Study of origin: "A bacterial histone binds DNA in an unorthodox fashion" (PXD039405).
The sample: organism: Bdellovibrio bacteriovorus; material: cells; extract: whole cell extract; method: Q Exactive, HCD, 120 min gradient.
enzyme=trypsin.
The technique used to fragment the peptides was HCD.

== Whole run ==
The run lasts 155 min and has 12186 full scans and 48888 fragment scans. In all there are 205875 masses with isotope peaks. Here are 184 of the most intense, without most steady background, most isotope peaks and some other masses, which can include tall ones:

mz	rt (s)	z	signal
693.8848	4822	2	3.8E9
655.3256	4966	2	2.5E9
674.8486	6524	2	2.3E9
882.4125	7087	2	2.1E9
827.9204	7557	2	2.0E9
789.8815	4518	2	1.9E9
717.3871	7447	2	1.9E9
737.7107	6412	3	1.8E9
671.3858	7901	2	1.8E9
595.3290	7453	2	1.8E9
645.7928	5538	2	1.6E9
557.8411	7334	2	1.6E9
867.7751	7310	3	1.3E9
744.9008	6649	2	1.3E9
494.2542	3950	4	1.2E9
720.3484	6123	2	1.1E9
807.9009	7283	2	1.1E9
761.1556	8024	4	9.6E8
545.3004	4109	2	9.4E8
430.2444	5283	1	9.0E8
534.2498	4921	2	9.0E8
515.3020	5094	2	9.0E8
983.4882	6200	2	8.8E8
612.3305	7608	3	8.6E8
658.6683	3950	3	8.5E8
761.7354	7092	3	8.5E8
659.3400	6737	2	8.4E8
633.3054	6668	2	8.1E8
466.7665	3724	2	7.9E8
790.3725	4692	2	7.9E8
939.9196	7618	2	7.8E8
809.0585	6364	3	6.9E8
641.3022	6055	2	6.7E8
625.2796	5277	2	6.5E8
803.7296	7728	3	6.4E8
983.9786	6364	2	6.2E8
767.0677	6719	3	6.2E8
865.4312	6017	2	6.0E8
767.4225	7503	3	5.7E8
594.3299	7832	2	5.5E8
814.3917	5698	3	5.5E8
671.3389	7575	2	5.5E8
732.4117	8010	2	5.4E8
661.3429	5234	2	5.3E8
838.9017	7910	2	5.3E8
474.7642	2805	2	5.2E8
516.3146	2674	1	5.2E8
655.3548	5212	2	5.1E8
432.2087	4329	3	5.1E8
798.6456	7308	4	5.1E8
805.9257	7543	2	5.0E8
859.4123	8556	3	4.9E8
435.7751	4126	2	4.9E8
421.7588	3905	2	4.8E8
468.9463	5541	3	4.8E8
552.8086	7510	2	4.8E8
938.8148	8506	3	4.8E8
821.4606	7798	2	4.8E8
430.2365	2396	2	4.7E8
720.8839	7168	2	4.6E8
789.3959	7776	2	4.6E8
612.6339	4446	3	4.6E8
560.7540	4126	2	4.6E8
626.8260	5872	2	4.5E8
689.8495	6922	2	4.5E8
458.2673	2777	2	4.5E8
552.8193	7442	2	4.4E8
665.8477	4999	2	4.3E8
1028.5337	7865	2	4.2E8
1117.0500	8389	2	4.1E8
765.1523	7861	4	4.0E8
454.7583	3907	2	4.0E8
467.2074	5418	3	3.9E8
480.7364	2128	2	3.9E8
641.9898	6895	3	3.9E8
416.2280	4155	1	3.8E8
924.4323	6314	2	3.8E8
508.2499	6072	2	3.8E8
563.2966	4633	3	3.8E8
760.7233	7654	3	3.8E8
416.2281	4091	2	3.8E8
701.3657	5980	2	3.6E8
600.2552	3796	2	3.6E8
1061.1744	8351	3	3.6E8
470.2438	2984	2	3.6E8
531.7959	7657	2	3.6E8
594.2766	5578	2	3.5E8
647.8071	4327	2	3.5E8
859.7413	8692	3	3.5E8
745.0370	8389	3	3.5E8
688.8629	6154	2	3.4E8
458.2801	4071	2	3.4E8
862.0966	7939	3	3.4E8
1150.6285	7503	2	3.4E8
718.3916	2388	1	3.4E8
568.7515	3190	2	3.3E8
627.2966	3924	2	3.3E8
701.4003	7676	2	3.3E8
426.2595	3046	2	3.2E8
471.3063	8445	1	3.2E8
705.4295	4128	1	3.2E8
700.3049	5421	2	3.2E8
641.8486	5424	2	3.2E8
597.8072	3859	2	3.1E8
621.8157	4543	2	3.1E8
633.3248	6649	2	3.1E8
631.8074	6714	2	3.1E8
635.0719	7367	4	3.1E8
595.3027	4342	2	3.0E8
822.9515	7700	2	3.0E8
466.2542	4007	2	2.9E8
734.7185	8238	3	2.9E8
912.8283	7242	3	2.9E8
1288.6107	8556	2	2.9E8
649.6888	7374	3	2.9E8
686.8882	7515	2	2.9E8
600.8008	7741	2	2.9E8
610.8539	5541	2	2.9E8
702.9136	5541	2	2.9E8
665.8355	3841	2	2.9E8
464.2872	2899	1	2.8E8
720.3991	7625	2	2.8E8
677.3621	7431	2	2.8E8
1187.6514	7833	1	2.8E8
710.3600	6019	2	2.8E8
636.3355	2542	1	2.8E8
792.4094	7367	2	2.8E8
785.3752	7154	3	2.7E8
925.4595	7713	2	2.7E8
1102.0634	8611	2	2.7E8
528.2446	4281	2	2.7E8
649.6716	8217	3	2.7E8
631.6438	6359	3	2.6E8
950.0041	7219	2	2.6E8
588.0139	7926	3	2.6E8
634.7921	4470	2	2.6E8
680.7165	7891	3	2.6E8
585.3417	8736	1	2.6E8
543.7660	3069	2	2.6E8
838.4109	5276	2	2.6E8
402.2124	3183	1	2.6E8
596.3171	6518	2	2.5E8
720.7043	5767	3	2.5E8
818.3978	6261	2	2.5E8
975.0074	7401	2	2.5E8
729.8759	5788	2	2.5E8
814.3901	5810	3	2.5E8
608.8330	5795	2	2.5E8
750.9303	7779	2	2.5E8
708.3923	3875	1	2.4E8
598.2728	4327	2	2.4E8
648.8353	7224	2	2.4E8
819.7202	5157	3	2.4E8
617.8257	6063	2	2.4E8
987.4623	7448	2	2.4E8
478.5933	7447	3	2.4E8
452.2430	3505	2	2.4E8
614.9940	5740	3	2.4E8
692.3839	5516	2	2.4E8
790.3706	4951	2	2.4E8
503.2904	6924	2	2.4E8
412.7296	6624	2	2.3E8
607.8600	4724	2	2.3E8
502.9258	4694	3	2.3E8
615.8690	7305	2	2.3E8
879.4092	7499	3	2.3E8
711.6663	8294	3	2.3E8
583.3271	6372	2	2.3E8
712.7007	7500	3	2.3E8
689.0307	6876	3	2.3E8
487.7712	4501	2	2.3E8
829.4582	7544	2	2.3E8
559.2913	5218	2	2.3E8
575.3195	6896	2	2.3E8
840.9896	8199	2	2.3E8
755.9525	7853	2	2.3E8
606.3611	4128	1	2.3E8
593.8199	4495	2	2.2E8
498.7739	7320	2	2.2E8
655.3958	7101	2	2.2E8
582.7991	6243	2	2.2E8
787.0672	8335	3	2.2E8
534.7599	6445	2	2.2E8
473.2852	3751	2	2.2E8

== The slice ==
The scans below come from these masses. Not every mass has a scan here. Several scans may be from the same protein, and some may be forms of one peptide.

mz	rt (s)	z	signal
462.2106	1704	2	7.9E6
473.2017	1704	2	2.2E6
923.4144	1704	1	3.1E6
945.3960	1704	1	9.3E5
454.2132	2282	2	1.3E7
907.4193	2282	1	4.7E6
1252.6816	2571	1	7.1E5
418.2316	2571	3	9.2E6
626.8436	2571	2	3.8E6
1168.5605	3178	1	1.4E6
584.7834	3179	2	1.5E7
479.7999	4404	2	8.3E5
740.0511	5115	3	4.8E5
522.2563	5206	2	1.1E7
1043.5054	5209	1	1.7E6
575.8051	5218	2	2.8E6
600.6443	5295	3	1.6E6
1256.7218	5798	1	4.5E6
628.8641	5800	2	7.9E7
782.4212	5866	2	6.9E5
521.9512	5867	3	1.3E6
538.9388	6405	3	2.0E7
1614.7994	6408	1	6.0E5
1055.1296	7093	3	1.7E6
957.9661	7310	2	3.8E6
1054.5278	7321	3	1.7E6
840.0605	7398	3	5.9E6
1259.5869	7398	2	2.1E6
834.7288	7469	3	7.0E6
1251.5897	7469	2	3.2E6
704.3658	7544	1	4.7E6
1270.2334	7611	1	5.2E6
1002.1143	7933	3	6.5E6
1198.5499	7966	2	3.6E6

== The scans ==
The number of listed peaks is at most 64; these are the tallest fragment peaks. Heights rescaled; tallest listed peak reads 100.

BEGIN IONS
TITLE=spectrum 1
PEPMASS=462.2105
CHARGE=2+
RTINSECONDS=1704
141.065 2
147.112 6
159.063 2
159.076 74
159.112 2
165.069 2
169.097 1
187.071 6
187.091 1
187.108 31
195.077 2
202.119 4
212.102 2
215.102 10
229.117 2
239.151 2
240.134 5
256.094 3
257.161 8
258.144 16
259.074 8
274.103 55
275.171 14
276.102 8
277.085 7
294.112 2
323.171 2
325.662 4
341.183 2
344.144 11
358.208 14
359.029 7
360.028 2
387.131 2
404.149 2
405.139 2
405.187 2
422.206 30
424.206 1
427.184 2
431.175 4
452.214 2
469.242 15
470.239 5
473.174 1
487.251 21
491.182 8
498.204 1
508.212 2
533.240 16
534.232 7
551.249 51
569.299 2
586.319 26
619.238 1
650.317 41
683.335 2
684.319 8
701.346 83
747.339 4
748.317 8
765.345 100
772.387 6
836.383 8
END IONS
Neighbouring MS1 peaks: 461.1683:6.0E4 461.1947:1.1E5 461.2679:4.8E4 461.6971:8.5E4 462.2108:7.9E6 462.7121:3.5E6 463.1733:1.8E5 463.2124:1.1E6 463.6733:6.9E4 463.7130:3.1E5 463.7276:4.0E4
Annotated peaks: 141.07 b(2)-H2O+; 147.11 y(1)+; 159.08 b(2)+; 187.07 int AD; 187.11 int DV-CO; 215.10 int DV; 229.12 int VE; 256.09 b(3)-H2O+; 257.16 y(2)-H2O+; 258.14 y(2)-NH3+; 259.07 int EM[Oxidation]-H2O; 274.10 b(3)+; 275.17 y(2)+; 276.10 int M[Oxidation]Q; 277.09 int EM[Oxidation]; 325.66 y(5)++; 344.14 int DVE; 358.21 y(3)-CH4SO+; 422.21 y(3)+; 487.25 y(4)-CH4SO+; 491.18 int DVEM[Oxidation]; 533.24 y(4)-H2O+; 551.25 y(4)+; 586.32 y(5)-CH4SO+; 650.32 y(5)+; 701.35 y(6)-CH4SO+; 747.34 y(6)-H2O+; 748.32 y(6)-NH3+; 765.35 y(6)+; 772.39 y(7)-CH4SO+; 836.38 y(7)+
Likeliest peptide: SADVEM[Oxidation]QK
Confidence: firm
Protein: ATP-dependent Clp protease ATP-binding subunit ClpX (clpX, Q6MH12)

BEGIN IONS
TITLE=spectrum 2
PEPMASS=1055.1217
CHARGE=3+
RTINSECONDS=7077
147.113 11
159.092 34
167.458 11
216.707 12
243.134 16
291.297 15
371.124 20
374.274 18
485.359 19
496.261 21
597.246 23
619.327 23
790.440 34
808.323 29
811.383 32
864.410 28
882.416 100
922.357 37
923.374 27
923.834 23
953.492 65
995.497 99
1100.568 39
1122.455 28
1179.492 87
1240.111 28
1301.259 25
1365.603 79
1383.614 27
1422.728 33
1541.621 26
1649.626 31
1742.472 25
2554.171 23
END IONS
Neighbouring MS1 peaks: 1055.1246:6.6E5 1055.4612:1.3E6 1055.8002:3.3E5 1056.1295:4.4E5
Annotated peaks: 147.11 y(1)+; 159.09 W immonium; 243.13 int IE; 808.32 y(7)+; 811.38 b(7)+; 864.41 b(8)-H2O+; 882.42 b(8)+; 922.36 y(8)+; 995.50 b(9)+; 1122.46 y(10)+; 1179.49 y(11)+; 1365.60 b(13)-H2O+; 1383.61 b(13)+; 1649.63 y(15)-NH3+
Likeliest peptide: IAHEC[Carbamidomethyl]VTAIDDGTIEN[Deamidated]GWGSLNMDDEGNK via the M+1 peak
Confidence: good
Protein: Putative Zn-dependent protease (tldD, Q6MPA1)

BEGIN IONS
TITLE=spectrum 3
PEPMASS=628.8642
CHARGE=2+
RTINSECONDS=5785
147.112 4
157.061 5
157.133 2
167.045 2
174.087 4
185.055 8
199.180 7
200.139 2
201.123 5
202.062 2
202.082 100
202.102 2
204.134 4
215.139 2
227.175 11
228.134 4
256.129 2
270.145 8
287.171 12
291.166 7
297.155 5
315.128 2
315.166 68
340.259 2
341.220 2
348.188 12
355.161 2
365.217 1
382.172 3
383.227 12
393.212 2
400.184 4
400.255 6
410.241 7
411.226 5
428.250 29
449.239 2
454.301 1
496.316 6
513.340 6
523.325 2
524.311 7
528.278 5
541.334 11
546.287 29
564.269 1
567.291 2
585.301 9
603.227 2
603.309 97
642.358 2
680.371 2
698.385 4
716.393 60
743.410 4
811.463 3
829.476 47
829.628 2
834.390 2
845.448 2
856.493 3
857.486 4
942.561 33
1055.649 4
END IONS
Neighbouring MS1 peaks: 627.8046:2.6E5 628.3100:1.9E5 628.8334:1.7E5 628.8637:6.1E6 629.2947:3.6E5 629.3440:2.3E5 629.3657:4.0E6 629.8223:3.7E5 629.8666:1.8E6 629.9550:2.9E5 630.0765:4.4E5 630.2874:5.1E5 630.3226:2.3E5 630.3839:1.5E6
Annotated peaks: 147.11 y(1)+; 174.09 a(2)+; 185.06 b(2)-NH3+; 199.18 int IL-CO; 200.14 int NI-CO; 202.08 b(2)+; 204.13 y(2)+; 227.18 int IL; 228.13 int NI; 256.13 int GPT; 287.17 a(3)+; 291.17 y(3)+; 297.16 b(3)-H2O+; 315.17 b(3)+; 340.26 int ILL; 341.22 int NIL; 348.19 y(4)+; 400.18 int PTGSG; 400.26 a(4)+; 410.24 b(4)-H2O+; 411.23 b(4)-NH3+; 428.25 b(4)+; 449.24 y(5)+; 454.30 int NILL; 513.34 a(5)+; 523.33 b(5)-H2O+; 524.31 b(5)-NH3+; 528.28 y(6)-H2O+; 541.33 b(5)+; 546.29 y(6)+; 585.30 y(7)-H2O+; 603.31 y(7)+; 698.39 y(8)-H2O+; 716.39 y(8)+; 811.46 y(9)-H2O+; 829.48 y(9)+; 942.56 y(10)+; 1055.65 y(11)+
Likeliest peptide: SNILLIGPTGSGK
Confidence: firm
Protein: ATP-dependent Clp protease ATP-binding subunit ClpX (clpX, Q6MH12)

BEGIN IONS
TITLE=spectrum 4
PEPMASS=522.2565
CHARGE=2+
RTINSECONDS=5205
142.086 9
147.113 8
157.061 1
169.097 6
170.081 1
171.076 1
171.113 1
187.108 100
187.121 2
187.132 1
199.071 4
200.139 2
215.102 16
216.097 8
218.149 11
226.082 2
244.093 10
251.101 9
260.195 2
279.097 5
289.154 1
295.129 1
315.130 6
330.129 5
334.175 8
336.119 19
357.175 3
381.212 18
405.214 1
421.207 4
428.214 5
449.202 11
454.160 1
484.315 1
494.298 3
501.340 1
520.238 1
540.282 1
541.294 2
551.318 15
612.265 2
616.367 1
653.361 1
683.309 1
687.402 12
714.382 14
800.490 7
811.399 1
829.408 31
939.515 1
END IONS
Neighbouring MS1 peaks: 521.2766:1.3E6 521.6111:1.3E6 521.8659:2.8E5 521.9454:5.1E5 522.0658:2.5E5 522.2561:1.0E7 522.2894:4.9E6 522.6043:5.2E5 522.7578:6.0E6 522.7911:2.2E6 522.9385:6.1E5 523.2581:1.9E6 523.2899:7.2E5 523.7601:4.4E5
Annotated peaks: 147.11 y(1)+; 171.11 int GL; 187.11 a(2)+; 200.14 y(2)-H2O+; 215.10 b(2)+; 218.15 y(2)+; 251.10 int DY-CO; 279.10 int DY; 330.13 b(3)+; 334.18 int YGL; 336.12 int DYG; 381.21 y(3)+; 405.21 int GLYA; 449.20 int DYGL; 494.30 y(4)+; 551.32 y(5)+; 714.38 y(6)+; 811.40 y(7)-H2O+; 829.41 y(7)+
Likeliest peptide: DVDYGLYAK
Confidence: firm
Protein: Putative Zn-dependent protease (tldD, Q6MPA1)

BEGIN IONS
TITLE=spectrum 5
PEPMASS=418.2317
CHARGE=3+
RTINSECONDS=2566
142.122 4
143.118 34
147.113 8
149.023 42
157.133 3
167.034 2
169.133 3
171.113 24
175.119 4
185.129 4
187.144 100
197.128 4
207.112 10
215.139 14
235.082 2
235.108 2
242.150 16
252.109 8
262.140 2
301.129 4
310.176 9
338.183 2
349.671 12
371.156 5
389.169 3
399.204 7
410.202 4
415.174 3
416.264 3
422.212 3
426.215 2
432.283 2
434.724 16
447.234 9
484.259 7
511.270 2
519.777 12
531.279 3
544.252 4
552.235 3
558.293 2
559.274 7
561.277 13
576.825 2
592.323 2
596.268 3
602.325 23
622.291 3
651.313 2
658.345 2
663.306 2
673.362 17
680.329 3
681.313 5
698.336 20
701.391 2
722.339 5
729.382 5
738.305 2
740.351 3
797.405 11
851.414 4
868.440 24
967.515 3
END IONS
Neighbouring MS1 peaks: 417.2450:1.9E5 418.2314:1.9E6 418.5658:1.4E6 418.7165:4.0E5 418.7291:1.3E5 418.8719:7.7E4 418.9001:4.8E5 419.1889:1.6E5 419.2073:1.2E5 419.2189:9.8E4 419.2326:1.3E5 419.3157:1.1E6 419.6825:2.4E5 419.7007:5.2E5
Annotated peaks: 143.12 int AV-CO; 147.11 y(1)+; 157.13 int LA-CO; 171.11 int AV; 185.13 int LA; 187.14 a(2)+; 197.13 b(2)-H2O+; 215.14 b(2)+; 242.15 int AVA; 252.11 int HN; 301.13 int HY; 310.18 y(2)+; 349.67 y(5)++; 389.17 int HNH; 399.20 y(6)++; 415.17 int NHY; 422.21 int AVHN; 426.22 y(7)-NH3++; 434.72 y(7)++; 447.23 y(3)+; 484.26 y(8)++; 519.78 y(9)++; 544.25 y(4)-NH3+; 561.28 y(4)+; 681.31 y(5)-NH3+; 698.34 y(5)+; 797.41 y(6)+; 851.41 y(7)-NH3+; 868.44 y(7)+; 967.52 y(8)+
Likeliest peptide: TLAVAVHNHYK
Confidence: firm
Protein: ATP-dependent Clp protease ATP-binding subunit ClpX (clpX, Q6MH12)

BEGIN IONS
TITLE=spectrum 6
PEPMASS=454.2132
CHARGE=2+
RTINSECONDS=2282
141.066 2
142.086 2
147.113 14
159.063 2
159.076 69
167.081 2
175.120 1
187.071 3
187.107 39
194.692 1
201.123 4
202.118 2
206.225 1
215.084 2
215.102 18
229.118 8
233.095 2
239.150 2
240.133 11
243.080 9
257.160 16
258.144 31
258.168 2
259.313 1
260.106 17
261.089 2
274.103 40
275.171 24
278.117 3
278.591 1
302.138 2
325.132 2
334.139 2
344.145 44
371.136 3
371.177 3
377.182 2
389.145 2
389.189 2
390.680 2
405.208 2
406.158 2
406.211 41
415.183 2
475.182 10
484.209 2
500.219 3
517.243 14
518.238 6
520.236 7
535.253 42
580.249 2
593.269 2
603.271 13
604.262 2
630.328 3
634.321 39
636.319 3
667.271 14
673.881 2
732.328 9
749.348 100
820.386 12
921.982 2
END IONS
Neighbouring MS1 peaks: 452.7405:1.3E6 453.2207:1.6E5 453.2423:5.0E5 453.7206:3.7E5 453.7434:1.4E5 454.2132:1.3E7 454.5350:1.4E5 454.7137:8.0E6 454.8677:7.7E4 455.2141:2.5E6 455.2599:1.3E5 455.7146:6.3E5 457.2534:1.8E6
Against scan 1, the neutral mass is about 15.99 Da lighter. Shared peaks include scan 1's b(2)+, b(3)+, y(1)+ and y(2)+. Shifted by that mass: scan 1's y(3)+ to 406.21, y(4)+ to 535.25, y(5)+ to 634.32, y(6)+ to 749.35, y(7)+ to 820.39.
Annotated peaks: 141.07 b(2)-H2O+; 147.11 y(1)+; 159.08 b(2)+; 187.07 int AD; 187.11 int DV-CO; 201.12 int VE-CO; 215.10 int DV; 229.12 int VE; 233.10 int EM-CO; 243.08 int EM-H2O; 257.16 y(2)-H2O+; 258.14 y(2)-NH3+; 260.11 int MQ; 261.09 int EM; 274.10 b(3)+; 275.17 y(2)+; 344.15 int DVE; 371.14 int EMQ-H2O; 389.15 int EMQ; 406.21 y(3)+; 415.18 int ADVE; 475.18 int DVEM; 517.24 y(4)-H2O+; 535.25 y(4)+; 634.32 y(5)+; 732.33 y(6)-NH3+; 749.35 y(6)+; 820.39 y(7)+
Likeliest peptide: SADVEMQK
Confidence: firm
Protein: ATP-dependent Clp protease ATP-binding subunit ClpX (clpX, Q6MH12)

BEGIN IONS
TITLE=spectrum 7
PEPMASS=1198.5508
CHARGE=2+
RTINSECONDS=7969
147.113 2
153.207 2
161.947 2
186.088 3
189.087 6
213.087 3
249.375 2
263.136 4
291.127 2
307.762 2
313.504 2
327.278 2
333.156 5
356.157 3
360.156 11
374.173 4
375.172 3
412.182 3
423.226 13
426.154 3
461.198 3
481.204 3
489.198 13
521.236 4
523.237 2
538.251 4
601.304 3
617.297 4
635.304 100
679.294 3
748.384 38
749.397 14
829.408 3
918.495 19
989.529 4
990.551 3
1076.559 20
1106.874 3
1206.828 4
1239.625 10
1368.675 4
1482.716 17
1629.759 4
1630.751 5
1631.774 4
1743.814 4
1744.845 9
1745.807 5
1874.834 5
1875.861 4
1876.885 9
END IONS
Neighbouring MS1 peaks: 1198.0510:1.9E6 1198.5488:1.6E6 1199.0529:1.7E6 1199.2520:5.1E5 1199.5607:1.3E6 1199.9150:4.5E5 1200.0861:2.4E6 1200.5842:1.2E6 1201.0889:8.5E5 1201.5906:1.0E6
Annotated peaks: no assignments
Likeliest peptide: unknown

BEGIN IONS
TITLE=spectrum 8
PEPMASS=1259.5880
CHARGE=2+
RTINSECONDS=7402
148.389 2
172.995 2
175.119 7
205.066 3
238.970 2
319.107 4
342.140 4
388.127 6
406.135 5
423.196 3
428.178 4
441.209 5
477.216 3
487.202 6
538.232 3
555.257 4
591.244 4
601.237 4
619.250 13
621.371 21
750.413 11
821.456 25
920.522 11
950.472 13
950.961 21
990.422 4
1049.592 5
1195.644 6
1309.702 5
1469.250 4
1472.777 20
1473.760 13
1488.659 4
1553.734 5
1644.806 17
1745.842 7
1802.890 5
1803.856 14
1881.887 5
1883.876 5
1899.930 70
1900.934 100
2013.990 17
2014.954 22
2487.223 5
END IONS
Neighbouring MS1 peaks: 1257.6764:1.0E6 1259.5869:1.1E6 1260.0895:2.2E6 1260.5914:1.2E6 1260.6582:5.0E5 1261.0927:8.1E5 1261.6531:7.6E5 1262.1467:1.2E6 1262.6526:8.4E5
Annotated peaks: 175.12 y(1)+; 205.07 b(2)+; 319.11 b(4)+; 342.14 b(5)-CH4SO+; 388.13 b(5)-H2O+; 406.14 b(5)+; 428.18 int PGTGD; 441.21 b(6)-CH4SO+; 487.20 b(6)-H2O+; 555.26 b(7)-CH4SO+; 591.24 int PGTGDY; 601.24 b(7)-H2O+; 619.25 b(7)+; 621.37 y(5)+; 750.41 y(6)+; 821.46 y(7)+; 920.52 y(8)+; 950.47 y(17)++; 1195.64 y(10)+; 1309.70 y(11)+; 1472.78 y(12)+; 1644.81 y(14)+; 1745.84 y(15)+; 1802.89 y(16)+; 1881.89 y(17)-H2O+; 1899.93 y(17)+; 1900.93 y(17)+ M+1; 2013.99 y(18)+
Likeliest peptide: M[Oxidation]GGGSVNPGTGDYNFQVAEGYIIR
Confidence: firm
Protein: Putative Zn-dependent protease (tldD, Q6MPA1)

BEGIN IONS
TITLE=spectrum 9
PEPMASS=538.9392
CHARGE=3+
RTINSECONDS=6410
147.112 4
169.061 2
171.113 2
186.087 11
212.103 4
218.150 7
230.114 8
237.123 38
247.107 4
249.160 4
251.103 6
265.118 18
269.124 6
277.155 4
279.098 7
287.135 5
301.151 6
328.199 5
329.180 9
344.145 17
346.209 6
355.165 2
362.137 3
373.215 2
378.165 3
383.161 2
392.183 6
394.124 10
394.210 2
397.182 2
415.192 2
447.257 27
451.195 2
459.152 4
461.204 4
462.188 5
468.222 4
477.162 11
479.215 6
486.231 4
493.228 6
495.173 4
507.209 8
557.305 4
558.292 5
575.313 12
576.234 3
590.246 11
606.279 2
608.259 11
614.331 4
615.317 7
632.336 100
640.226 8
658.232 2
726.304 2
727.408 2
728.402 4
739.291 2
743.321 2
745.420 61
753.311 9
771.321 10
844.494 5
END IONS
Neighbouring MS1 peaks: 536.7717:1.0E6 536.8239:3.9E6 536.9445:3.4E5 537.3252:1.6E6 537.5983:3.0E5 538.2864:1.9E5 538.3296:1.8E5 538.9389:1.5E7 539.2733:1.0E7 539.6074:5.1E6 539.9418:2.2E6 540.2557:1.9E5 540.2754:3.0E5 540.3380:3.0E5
Annotated peaks: 147.11 y(1)+; 171.11 int IG; 186.09 int GQ; 212.10 int QT-H2O; 218.15 y(2)+; 230.11 int QT; 237.12 a(2)+; 247.11 b(2)-H2O+; 249.16 int YL-CO; 251.10 int DY-CO; 265.12 b(2)+; 269.12 int GQT-H2O; 277.16 int YL; 279.10 int DY; 287.14 int GQT; 301.15 int TQA; 328.20 y(3)-H2O+; 329.18 y(3)-NH3+; 344.15 int LDD; 346.21 y(3)+; 373.22 y(7)++; 378.17 int DYV; 392.18 int YLD; 394.12 int DDY; 415.19 int GQTQ; 447.26 y(4)+; 493.23 b(4)+; 507.21 int YLDD; 557.31 y(5)-H2O+; 558.29 y(5)-NH3+; 575.31 y(5)+; 590.25 b(5)-H2O+; 608.26 b(5)+; 614.33 y(6)-H2O+; 615.32 y(6)-NH3+; 632.34 y(6)+; 727.41 y(7)-H2O+; 728.40 y(7)-NH3+; 743.32 a(6)+; 745.42 y(7)+; 753.31 b(6)-H2O+; 771.32 b(6)+; 844.49 y(8)+
Likeliest peptide: TYLDDYVIGQTQAK
Confidence: firm
Protein: ATP-dependent Clp protease ATP-binding subunit ClpX (clpX, Q6MH12)

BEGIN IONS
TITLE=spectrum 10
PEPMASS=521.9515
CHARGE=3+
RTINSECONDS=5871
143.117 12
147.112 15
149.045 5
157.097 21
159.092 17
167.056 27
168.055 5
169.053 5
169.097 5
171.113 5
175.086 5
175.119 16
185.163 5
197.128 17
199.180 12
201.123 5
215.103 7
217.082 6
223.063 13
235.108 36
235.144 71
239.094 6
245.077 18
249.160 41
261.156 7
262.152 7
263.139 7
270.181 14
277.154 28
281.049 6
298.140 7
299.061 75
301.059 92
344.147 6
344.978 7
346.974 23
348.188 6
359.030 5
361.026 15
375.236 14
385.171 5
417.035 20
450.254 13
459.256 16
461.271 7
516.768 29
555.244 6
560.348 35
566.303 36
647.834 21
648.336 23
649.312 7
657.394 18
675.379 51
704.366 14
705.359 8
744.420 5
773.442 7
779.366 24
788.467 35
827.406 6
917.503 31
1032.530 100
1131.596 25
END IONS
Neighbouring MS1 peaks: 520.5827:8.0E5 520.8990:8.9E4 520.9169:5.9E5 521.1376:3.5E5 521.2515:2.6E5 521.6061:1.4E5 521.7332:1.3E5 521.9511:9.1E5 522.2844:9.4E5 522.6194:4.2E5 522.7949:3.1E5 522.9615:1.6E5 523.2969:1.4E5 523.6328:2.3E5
Annotated peaks: 157.10 b(2)+; 175.12 y(1)+; 262.15 y(2)+; 270.18 b(3)+; 344.15 int VDE; 375.24 y(3)+; 450.25 y(7)-H2O++; 459.26 y(7)++; 516.77 y(8)++; 560.35 y(4)+; 566.30 y(9)++; 647.83 y(10)++; 648.34 y(10)++ M+1; 675.38 y(5)+; 788.47 y(6)+; 917.50 y(7)+; 1032.53 y(8)+; 1131.60 y(9)+
Likeliest peptide: GVIYVDEIDK[Carbamidomethyl]ISR
Confidence: good
Protein: ATP-dependent Clp protease ATP-binding subunit ClpX (clpX, Q6MH12)

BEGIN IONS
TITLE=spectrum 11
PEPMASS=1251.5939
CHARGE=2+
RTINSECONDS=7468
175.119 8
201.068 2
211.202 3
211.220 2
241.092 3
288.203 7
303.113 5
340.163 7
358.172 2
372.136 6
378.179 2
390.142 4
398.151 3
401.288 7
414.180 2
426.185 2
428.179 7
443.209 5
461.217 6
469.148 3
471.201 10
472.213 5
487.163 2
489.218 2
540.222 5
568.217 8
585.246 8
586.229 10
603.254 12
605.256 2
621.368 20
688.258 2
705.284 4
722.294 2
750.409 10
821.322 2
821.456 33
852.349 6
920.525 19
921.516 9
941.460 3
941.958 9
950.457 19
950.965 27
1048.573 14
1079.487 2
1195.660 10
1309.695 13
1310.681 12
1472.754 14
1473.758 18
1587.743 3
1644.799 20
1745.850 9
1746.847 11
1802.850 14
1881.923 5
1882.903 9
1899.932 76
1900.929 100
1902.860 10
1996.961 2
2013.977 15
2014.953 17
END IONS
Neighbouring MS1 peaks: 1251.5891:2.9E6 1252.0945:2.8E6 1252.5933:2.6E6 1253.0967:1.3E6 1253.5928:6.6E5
Against scan 8, the neutral mass is about 15.99 Da lighter. The peaks in common include that scan's y(10)+, y(11)+, y(12)+, y(14)+, y(15)+, y(17)+, y(17)++ and y(18)+. Moved by the same mass: that scan's b(4)+ to 303.11, b(5)+ to 390.14, b(7)+ to 603.25.
Annotated peaks: 175.12 y(1)+; 288.20 y(2)+; 303.11 b(4)+; 358.17 int GSVN; 372.14 b(5)-H2O+; 390.14 b(5)+; 401.29 y(3)+; 428.18 int PGTGD; 461.22 a(6)+; 471.20 b(6)-H2O+; 489.22 b(6)+; 585.25 b(7)-H2O+; 586.23 b(7)-NH3+; 603.25 b(7)+; 621.37 y(5)+; 750.41 y(6)+; 821.46 y(7)+; 920.53 y(8)+; 941.46 y(17)-H2O++; 941.96 y(17)-NH3++; 950.46 y(17)++; 950.97 y(17)++ M+1; 1048.57 y(9)+; 1195.66 y(10)+; 1309.70 y(11)+; 1472.75 y(12)+; 1473.76 y(12)+ M+1; 1644.80 y(14)+; 1745.85 y(15)+; 1746.85 y(15)+ M+1; 1802.85 y(16)+; 1881.92 y(17)-H2O+; 1882.90 y(17)-NH3+; 1899.93 y(17)+; 1900.93 y(17)+ M+1; 1996.96 y(18)-NH3+; 2013.98 y(18)+
Likeliest peptide: MGGGSVNPGTGDYNFQVAEGYIIR
Confidence: firm
Protein: Putative Zn-dependent protease (tldD, Q6MPA1)

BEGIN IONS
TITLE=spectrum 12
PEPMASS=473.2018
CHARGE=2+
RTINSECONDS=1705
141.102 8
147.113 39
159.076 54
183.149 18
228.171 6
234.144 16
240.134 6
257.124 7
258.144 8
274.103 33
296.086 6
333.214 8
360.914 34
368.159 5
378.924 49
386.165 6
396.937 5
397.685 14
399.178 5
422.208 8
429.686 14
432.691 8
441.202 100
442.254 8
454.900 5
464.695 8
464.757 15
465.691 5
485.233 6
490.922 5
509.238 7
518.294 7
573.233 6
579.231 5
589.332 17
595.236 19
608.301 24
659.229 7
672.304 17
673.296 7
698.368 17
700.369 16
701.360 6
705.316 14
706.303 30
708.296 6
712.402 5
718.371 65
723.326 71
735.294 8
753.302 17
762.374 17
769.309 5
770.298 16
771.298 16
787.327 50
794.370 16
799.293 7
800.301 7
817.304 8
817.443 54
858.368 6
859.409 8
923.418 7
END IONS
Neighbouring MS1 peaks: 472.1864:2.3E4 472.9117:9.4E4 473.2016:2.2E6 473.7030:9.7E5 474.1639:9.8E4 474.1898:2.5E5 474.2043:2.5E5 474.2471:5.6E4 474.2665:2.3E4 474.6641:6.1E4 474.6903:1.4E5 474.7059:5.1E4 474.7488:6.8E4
Relative to scan 1, this peptide measures about 21.98 Da heavier. Recurring here: that scan's b(2)+, b(3)+, y(1)+ and y(3)+. Shifted by that mass: that scan's y(4)+ to 573.23, y(5)+ to 672.30, y(6)+ to 787.33, y(7)+ to 858.37.
Annotated peaks: 147.11 y(1)+; 159.08 b(2)+; 258.14 y(2)-NH3+; 274.10 b(3)+; 397.69 y(7)-CH4SO++; 422.21 y(3)+; 429.69 y(7)++; 441.20 precursor-CH4SO++; 464.70 precursor-NH3++; 573.23 y(4)+; 608.30 y(5)-CH4SO+; 672.30 y(5)+; 723.33 y(6)-CH4SO+; 735.29 b(7)-CH4SO+; 769.31 y(6)-H2O+; 770.30 y(6)-NH3+; 771.30 a(7)+; 787.33 y(6)+; 794.37 y(7)-CH4SO+; 799.29 b(7)+; 800.30 b(7)+ M+1; 858.37 y(7)+
Likeliest peptide: SADVEM[Oxidation]QK + a sodium ion in place of a proton (+21.982 Da) (site open)
Confidence: good
Protein: ATP-dependent Clp protease ATP-binding subunit ClpX (clpX, Q6MH12)

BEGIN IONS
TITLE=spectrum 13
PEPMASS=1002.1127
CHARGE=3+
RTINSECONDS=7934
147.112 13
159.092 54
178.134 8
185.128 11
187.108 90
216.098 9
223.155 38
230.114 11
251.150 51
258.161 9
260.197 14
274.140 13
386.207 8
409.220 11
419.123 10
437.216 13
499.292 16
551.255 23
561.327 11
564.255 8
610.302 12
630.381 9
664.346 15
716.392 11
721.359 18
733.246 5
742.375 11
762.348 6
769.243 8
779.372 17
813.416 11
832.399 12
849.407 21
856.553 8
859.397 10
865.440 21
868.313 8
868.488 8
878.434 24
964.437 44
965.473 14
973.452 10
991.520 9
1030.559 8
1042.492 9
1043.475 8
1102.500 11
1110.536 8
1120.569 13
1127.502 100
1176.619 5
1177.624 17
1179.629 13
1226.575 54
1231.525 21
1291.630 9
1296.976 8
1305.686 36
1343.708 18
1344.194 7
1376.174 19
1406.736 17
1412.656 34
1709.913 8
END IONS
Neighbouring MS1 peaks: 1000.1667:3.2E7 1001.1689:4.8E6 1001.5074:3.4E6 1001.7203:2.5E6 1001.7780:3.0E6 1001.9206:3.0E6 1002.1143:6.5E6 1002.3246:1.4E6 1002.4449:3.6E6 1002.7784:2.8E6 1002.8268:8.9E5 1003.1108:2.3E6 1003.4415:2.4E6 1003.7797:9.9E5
Annotated peaks: no assignments
Likeliest peptide: unidentified

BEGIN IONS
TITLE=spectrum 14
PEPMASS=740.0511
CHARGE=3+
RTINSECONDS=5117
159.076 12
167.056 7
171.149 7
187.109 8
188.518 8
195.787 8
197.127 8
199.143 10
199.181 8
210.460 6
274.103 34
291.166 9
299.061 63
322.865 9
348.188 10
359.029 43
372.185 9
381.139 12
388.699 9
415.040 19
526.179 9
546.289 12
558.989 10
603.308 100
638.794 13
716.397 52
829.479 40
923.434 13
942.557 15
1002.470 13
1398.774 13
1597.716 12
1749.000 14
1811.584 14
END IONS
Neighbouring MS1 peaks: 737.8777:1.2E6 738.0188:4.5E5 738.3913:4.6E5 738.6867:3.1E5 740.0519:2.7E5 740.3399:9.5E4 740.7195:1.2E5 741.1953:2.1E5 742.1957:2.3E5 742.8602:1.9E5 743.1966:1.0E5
Compared with scan 3, this peptide measures about 961.42 Da heavier. The peaks in common include scan 3's y(3)+, y(4)+, y(6)+, y(7)+, y(8)+, y(9)+ and y(10)+.
Annotated peaks: 159.08 int TG; 187.11 y(2)-NH3+; 291.17 y(3)+; 348.19 y(4)+; 546.29 y(6)+; 603.31 y(7)+; 638.79 b(11)++; 716.40 y(8)+; 829.48 y(9)+; 942.56 y(10)+
Likeliest peptide: TNDVEM[Oxidation]QKSNILLIGPTGSGK
Confidence: good
Protein: a variant or close relative of ATP-dependent Clp protease ATP-binding subunit ClpX (clpX, Q6MH12)

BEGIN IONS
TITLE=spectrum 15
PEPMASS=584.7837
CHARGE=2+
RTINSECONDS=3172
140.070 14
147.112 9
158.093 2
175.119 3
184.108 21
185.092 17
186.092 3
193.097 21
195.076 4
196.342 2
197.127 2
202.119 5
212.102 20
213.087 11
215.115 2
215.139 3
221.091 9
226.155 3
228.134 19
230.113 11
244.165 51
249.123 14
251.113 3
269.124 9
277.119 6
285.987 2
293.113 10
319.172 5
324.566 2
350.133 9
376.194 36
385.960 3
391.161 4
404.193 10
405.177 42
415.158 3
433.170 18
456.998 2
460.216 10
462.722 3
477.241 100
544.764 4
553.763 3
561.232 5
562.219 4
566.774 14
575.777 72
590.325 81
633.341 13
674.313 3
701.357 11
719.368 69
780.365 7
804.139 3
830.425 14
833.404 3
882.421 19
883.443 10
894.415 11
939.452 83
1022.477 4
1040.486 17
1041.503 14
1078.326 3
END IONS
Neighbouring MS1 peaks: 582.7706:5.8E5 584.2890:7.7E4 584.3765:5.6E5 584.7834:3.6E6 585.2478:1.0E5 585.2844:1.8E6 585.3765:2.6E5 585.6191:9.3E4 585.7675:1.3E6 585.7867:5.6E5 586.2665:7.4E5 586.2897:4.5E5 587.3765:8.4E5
Annotated peaks: 158.09 y(1)-NH3+; 175.12 y(1)+; 193.10 int GY-CO; 197.13 int IT-H2O; 202.12 a(2)+; 212.10 b(2)-H2O+; 213.09 b(2)-NH3+; 215.12 y(2)-NH3+; 215.14 int IT; 221.09 int GY; 230.11 b(2)+; 269.12 b(3)-H2O+; 293.11 int YE; 319.17 y(3)+; 350.13 int GYE; 376.19 y(4)+; 433.17 b(4)-NH3+; 460.22 y(5)-NH3+; 477.24 y(5)+; 561.23 b(5)-H2O+; 562.22 b(5)-NH3+; 575.78 precursor-H2O++; 590.33 y(6)+; 674.31 b(6)-H2O+; 701.36 y(7)-H2O+; 719.37 y(7)+; 939.45 y(9)+
Likeliest peptide: QTGYEITGSGR
Confidence: firm
Protein: Putative Zn-dependent protease (tldD, Q6MPA1)

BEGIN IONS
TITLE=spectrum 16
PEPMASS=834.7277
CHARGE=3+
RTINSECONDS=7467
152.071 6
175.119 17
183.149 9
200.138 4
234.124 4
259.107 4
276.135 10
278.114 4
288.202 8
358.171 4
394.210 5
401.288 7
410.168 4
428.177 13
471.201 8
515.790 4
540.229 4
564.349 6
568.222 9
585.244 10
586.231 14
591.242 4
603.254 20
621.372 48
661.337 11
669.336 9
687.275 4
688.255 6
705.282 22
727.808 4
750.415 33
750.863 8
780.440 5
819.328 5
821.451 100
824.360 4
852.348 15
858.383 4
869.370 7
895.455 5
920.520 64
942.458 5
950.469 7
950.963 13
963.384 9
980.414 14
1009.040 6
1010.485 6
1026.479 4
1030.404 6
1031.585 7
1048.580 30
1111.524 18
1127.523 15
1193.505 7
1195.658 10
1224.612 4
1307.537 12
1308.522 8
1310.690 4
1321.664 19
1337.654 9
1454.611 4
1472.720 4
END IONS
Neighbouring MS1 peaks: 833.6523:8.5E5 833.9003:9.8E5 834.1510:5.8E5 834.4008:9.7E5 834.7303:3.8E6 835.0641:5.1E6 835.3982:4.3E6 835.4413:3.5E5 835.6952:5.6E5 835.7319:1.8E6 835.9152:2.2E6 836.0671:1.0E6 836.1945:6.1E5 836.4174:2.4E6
Same neutral mass as scan 11, in a different charge state and at about the same time. Recurring here: scan 11's y(3)+, y(5)+, y(6)+, y(7)+, y(8)+, y(9)+, y(10)+ and y(17)++.
Annotated peaks: 175.12 y(1)+; 276.14 int FQ; 278.11 int YN; 288.20 y(2)+; 358.17 int GSVN; 401.29 y(3)+; 428.18 int PGTGD; 471.20 b(6)-H2O+; 515.79 y(9)-H2O++; 564.35 y(4)+; 585.24 b(7)-H2O+; 586.23 b(7)-NH3+; 591.24 int PGTGDY; 603.25 b(7)+; 621.37 y(5)+; 750.42 y(6)+; 821.45 y(7)+; 858.38 b(10)+; 920.52 y(8)+; 950.47 y(17)++; 950.96 y(17)++ M+1; 1048.58 y(9)+; 1193.51 b(13)+; 1195.66 y(10)+; 1307.54 b(14)+; 1454.61 b(15)+
Likeliest peptide: MGGGSVNPGTGDYNFQVAEGYIIR
Confidence: firm
Protein: Putative Zn-dependent protease (tldD, Q6MPA1)

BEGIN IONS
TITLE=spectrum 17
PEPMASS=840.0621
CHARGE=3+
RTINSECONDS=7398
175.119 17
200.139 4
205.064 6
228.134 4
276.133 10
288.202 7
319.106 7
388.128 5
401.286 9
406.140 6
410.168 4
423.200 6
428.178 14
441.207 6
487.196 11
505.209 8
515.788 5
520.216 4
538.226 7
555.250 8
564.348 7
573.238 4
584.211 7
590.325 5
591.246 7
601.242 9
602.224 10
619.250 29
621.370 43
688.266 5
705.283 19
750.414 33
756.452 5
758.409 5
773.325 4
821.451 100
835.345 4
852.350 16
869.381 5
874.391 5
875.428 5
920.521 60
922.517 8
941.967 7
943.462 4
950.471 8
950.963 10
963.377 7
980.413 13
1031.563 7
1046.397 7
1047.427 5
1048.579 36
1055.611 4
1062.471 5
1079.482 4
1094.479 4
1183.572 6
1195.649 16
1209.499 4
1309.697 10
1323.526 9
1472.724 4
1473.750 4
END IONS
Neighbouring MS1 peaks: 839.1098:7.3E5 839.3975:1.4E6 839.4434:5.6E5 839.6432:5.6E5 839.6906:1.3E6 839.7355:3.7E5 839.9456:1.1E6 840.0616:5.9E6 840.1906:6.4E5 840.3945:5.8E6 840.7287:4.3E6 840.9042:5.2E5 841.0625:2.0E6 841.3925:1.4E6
Same neutral mass as scan 8, in a different charge state and at about the same time. Shared peaks include that scan's y(1)+, y(5)+, y(6)+, y(7)+, y(8)+, y(10)+, y(11)+ and y(17)++.
Annotated peaks: 175.12 y(1)+; 200.14 int QV-CO; 205.06 b(2)+; 228.13 int QV; 276.13 int FQ; 288.20 y(2)+; 319.11 b(4)+; 388.13 b(5)-H2O+; 401.29 y(3)+; 406.14 b(5)+; 428.18 int PGTGD; 441.21 b(6)-CH4SO+; 487.20 b(6)-H2O+; 505.21 b(6)+; 515.79 y(9)-H2O++; 555.25 b(7)-CH4SO+; 564.35 y(4)+; 601.24 b(7)-H2O+; 602.22 b(7)-NH3+; 619.25 b(7)+; 621.37 y(5)+; 750.41 y(6)+; 773.33 b(9)+; 821.45 y(7)+; 920.52 y(8)+; 950.47 y(17)++; 1048.58 y(9)+; 1195.65 y(10)+; 1309.70 y(11)+; 1323.53 b(14)+
Likeliest peptide: M[Oxidation]GGGSVNPGTGDYNFQVAEGYIIR
Confidence: firm
Protein: Putative Zn-dependent protease (tldD, Q6MPA1)

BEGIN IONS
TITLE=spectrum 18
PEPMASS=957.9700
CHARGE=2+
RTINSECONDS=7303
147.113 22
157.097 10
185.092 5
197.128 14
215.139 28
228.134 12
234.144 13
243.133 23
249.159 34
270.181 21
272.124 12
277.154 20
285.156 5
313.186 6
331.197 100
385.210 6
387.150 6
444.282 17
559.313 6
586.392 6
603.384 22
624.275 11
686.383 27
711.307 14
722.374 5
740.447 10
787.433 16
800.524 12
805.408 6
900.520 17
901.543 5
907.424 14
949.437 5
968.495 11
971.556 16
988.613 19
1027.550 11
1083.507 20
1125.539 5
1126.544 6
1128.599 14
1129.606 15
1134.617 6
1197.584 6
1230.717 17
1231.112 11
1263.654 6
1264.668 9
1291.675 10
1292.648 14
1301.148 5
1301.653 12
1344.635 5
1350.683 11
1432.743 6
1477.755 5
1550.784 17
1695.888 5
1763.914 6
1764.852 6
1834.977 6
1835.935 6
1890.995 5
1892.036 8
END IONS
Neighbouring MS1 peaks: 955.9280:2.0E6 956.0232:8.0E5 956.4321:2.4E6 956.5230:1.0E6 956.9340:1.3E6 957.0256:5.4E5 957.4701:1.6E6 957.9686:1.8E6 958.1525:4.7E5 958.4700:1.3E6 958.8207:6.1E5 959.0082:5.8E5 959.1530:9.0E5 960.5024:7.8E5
Annotated peaks: 147.11 y(1)+; 157.10 b(2)+; 234.14 y(2)+; 270.18 b(3)+; 313.19 y(3)-H2O+; 331.20 y(3)+; 444.28 y(4)+; 559.31 y(5)+; 722.37 y(6)+
Likeliest peptide: GVLETAM[Oxidation]LDIMYDIPSK via the M+3 peak
Confidence: fair
Alternative assignments: GVLETAMLDIM[Oxidation]YDIPSK via the M+3 peak - speculative
Protein: a variant or close relative of ATP-dependent Clp protease ATP-binding subunit ClpX (clpX, Q6MH12)

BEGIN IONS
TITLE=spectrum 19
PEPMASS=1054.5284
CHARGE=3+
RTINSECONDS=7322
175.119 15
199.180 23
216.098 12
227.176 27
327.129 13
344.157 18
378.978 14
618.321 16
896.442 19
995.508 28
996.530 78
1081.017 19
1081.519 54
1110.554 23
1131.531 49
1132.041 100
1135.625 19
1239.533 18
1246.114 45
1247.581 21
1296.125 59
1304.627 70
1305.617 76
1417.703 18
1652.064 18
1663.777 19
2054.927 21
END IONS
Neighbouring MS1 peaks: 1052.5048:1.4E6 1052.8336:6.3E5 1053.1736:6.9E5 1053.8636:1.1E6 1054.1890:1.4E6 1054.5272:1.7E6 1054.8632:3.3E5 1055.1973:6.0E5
Annotated peaks: no assignments
Likeliest peptide: unassigned

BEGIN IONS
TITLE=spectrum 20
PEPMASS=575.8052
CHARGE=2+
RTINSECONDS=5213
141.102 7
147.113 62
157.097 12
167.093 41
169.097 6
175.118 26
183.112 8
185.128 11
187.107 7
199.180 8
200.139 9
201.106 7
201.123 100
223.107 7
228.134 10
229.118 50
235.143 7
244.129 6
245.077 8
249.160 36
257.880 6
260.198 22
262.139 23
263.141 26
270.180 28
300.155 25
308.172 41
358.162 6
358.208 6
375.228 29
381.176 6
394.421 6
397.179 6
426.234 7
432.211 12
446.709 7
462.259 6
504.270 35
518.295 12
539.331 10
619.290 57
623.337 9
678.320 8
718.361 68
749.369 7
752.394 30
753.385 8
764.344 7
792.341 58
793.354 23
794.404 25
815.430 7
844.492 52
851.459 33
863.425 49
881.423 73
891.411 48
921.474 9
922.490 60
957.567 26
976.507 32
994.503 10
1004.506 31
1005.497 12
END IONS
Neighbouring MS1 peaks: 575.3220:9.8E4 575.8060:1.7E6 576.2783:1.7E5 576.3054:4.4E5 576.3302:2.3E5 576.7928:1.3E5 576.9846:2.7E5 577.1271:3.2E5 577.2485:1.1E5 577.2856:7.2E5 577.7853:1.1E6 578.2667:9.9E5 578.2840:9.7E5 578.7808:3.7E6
Relative to scan 10, this peptide measures about 413.24 Da lighter. Recurring here: that scan's b(2)+ and b(3)+. Moved by the same mass: scan 10's y(4)+ to 147.11 (y(1)+ here), y(5)+ to 262.14 (y(2)+ here), y(6)+ to 375.23 (y(3)+ here), y(7)+ to 504.27 (y(4)+ here), y(8)+ to 619.29 (y(5)+ here).
Annotated peaks: 147.11 y(1)+; 157.10 b(2)+; 244.13 y(2)-H2O+; 262.14 y(2)+; 270.18 b(3)+; 358.16 int DEI; 375.23 y(3)+; 432.21 y(7)-H2O++; 504.27 y(4)+; 619.29 y(5)+; 718.36 y(6)+; 863.43 y(7)-H2O+; 881.42 y(7)+; 976.51 y(8)-H2O+; 994.50 y(8)+; 1004.51 b(9)+
Likeliest peptide: GVIYVDEIDK
Confidence: firm
Protein: ATP-dependent Clp protease ATP-binding subunit ClpX (clpX, Q6MH12)

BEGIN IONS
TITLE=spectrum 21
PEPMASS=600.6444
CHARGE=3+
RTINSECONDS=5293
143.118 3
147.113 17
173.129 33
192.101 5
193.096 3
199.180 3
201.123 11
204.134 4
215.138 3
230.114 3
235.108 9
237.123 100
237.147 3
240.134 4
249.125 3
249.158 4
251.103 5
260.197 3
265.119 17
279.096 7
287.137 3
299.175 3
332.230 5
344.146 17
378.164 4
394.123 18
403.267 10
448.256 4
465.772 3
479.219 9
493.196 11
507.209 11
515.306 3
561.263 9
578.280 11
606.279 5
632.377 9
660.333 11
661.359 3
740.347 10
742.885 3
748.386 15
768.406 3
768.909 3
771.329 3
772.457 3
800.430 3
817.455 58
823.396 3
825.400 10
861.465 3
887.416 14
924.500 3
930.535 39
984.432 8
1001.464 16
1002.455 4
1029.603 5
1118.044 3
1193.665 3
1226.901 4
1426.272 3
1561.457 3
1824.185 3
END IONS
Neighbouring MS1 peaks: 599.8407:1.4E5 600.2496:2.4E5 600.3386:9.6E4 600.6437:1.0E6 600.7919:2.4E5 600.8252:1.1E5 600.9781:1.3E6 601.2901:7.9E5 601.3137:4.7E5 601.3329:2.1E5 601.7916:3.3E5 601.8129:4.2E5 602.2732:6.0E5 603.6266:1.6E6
Compared with scan 9, the neutral mass is about 185.12 Da heavier. Recurring here: scan 9's b(2)+, b(6)+ and y(1)+. Shifted by that mass, divided by the ion's charge: scan 9's y(2)+ to 403.27 (y(3)+ here), y(4)+ to 632.38 (y(5)+ here), y(6)+ to 817.46 (y(7)+ here), y(7)+ to 930.54 (y(8)+ here), y(7)++ to 465.77 (y(8)++ here).
Annotated peaks: 147.11 y(1)+; 230.11 int QT; 237.12 a(2)+; 251.10 int DY-CO; 265.12 b(2)+; 279.10 int DY; 287.14 int GQT; 332.23 y(2)+; 344.15 int LDD; 378.16 int DYV; 394.12 int DDY; 403.27 y(3)+; 465.77 y(8)++; 493.20 int DDYV; 507.21 int YLDD; 515.31 y(9)++; 632.38 y(5)+; 768.41 y(13)++; 768.91 y(13)++ M+1; 771.33 b(6)+; 800.43 y(7)-NH3+; 817.46 y(7)+; 930.54 y(8)+; 1029.60 y(9)+
Likeliest peptide: TYLDDYVIGQTQAK[Carbamidomethyl]K
Confidence: fair
Alternative assignments: TYLDDYVIGQTQAKK[Carbamidomethyl] - speculative
Protein: ATP-dependent Clp protease ATP-binding subunit ClpX (clpX, Q6MH12), if the peptide is right

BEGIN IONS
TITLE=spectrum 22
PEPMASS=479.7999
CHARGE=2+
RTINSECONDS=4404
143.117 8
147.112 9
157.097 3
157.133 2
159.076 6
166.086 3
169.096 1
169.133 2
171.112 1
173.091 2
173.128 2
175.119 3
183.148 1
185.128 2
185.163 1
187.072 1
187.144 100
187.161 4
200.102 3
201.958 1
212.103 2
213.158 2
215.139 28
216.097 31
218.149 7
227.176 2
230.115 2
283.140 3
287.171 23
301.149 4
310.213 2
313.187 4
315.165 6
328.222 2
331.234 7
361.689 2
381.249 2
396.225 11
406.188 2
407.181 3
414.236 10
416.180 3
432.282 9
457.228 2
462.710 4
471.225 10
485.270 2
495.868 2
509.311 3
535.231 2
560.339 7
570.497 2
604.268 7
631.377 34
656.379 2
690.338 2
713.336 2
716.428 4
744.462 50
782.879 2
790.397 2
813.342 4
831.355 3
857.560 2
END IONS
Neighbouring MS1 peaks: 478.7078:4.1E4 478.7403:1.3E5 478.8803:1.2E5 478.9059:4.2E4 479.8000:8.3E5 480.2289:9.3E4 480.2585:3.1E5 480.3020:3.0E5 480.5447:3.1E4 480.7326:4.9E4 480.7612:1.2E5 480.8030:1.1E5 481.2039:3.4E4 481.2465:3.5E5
Annotated peaks: 147.11 y(1)+; 157.13 int LA-CO; 185.13 int LA; 187.14 a(2)+; 200.10 int AQ; 212.10 int QT-H2O; 215.14 b(2)+; 218.15 y(2)+; 227.18 int LL; 230.12 int QT; 283.14 int AQT-H2O; 301.15 int AQT; 310.21 b(3)-H2O+; 313.19 int LAQ; 328.22 b(3)+; 331.23 y(3)+; 381.25 b(4)-H2O+; 414.24 int LAQT; 432.28 y(4)+; 509.31 b(5)-H2O+; 560.34 y(5)+; 631.38 y(6)+; 744.46 y(7)+
Likeliest peptide: TLLAQTIAK
Confidence: firm
Protein: ATP-dependent Clp protease ATP-binding subunit ClpX (clpX, Q6MH12)

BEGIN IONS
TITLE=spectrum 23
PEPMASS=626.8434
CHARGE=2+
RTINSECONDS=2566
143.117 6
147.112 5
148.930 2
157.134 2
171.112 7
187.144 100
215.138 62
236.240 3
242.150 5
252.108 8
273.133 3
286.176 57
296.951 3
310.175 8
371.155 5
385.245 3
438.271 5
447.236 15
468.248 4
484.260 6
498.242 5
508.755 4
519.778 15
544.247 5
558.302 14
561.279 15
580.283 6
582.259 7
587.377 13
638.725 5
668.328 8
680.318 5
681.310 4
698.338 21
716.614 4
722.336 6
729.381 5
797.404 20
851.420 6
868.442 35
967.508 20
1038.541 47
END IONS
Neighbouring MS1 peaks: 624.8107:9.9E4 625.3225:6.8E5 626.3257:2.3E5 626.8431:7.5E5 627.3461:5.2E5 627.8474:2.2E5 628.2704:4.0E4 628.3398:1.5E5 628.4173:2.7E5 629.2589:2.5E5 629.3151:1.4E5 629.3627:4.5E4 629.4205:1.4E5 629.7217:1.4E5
Same neutral mass as scan 5, at another charge and at about the same time. Shared peaks include scan 5's y(3)+, y(4)+, y(5)+, y(6)+, y(7)+, y(8)+, y(8)++ and y(9)++.
Annotated peaks: 143.12 int AV-CO; 147.11 y(1)+; 171.11 int AV; 187.14 a(2)+; 215.14 b(2)+; 242.15 int AVA; 252.11 int HN; 286.18 b(3)+; 310.18 y(2)+; 385.25 b(4)+; 438.27 b(5)-H2O+; 447.24 y(3)+; 484.26 y(8)++; 519.78 y(9)++; 544.25 y(4)-NH3+; 561.28 y(4)+; 681.31 y(5)-NH3+; 698.34 y(5)+; 797.40 y(6)+; 851.42 y(7)-NH3+; 868.44 y(7)+; 967.51 y(8)+; 1038.54 y(9)+
Likeliest peptide: TLAVAVHNHYK
Confidence: firm
Protein: ATP-dependent Clp protease ATP-binding subunit ClpX (clpX, Q6MH12)

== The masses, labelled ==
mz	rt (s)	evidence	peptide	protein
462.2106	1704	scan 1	SADVEM[Oxidation]QK	clpX
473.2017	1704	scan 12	SADVEM[Oxidation]QK with a sodium ion in place of a proton (+21.982 Da); the site is not settled	clpX
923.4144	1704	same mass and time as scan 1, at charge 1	SADVEM[Oxidation]QK	clpX
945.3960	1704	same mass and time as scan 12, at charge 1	SADVEM[Oxidation]QK + a sodium ion in place of a proton (+21.982 Da) (site open)	clpX
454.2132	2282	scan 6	SADVEMQK	clpX
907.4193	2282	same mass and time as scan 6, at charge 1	SADVEMQK	clpX
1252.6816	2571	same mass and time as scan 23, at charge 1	TLAVAVHNHYK	clpX
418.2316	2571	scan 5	TLAVAVHNHYK	clpX
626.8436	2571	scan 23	TLAVAVHNHYK	clpX
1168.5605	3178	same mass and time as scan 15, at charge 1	QTGYEITGSGR	tldD
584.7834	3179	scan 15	QTGYEITGSGR	tldD
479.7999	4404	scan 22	TLLAQTIAK	clpX
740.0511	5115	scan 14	TNDVEM[Oxidation]QKSNILLIGPTGSGK	a variant or close relative of clpX
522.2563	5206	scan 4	DVDYGLYAK	tldD
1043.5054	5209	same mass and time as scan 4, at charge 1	DVDYGLYAK	tldD
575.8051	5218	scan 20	GVIYVDEIDK	clpX
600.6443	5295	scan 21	TYLDDYVIGQTQAK[Carbamidomethyl]K (uncertain)	clpX, if the peptide is right
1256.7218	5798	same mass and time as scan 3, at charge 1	SNILLIGPTGSGK	clpX
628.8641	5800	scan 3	SNILLIGPTGSGK	clpX
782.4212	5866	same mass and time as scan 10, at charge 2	GVIYVDEIDK[Carbamidomethyl]ISR	clpX
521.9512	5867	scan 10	GVIYVDEIDK[Carbamidomethyl]ISR	clpX
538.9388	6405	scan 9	TYLDDYVIGQTQAK	clpX
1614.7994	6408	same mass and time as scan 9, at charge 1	TYLDDYVIGQTQAK	clpX
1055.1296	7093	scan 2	IAHEC[Carbamidomethyl]VTAIDDGTIEN[Deamidated]GWGSLNMDDEGNK via the M+1 peak	tldD
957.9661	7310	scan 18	GVLETAM[Oxidation]LDIMYDIPSK via the M+3 peak (site uncertain)	a variant or close relative of clpX
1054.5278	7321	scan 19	unlabelled	-
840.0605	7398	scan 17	M[Oxidation]GGGSVNPGTGDYNFQVAEGYIIR	tldD
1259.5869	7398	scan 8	M[Oxidation]GGGSVNPGTGDYNFQVAEGYIIR	tldD
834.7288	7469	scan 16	MGGGSVNPGTGDYNFQVAEGYIIR	tldD
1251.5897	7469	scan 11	MGGGSVNPGTGDYNFQVAEGYIIR	tldD
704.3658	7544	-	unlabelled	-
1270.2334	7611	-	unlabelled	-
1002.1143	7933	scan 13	unlabelled	-
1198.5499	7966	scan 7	unlabelled	-

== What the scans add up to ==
- Scans 1, 3, 5, 6, 9, 10, 12, 14, 18, 20, 22 and 23: 9 peptides of ATP-dependent Clp protease ATP-binding subunit ClpX (clpX, Q6MH12) or of its close relatives. Scan 21 may belong here too.
- Scans 2, 4, 8, 11, 15, 16 and 17: 4 peptides of Putative Zn-dependent protease (tldD, Q6MPA1). These scans cover residues 271-299, 323-333, 363-371 and 373-396 of its 462 residues.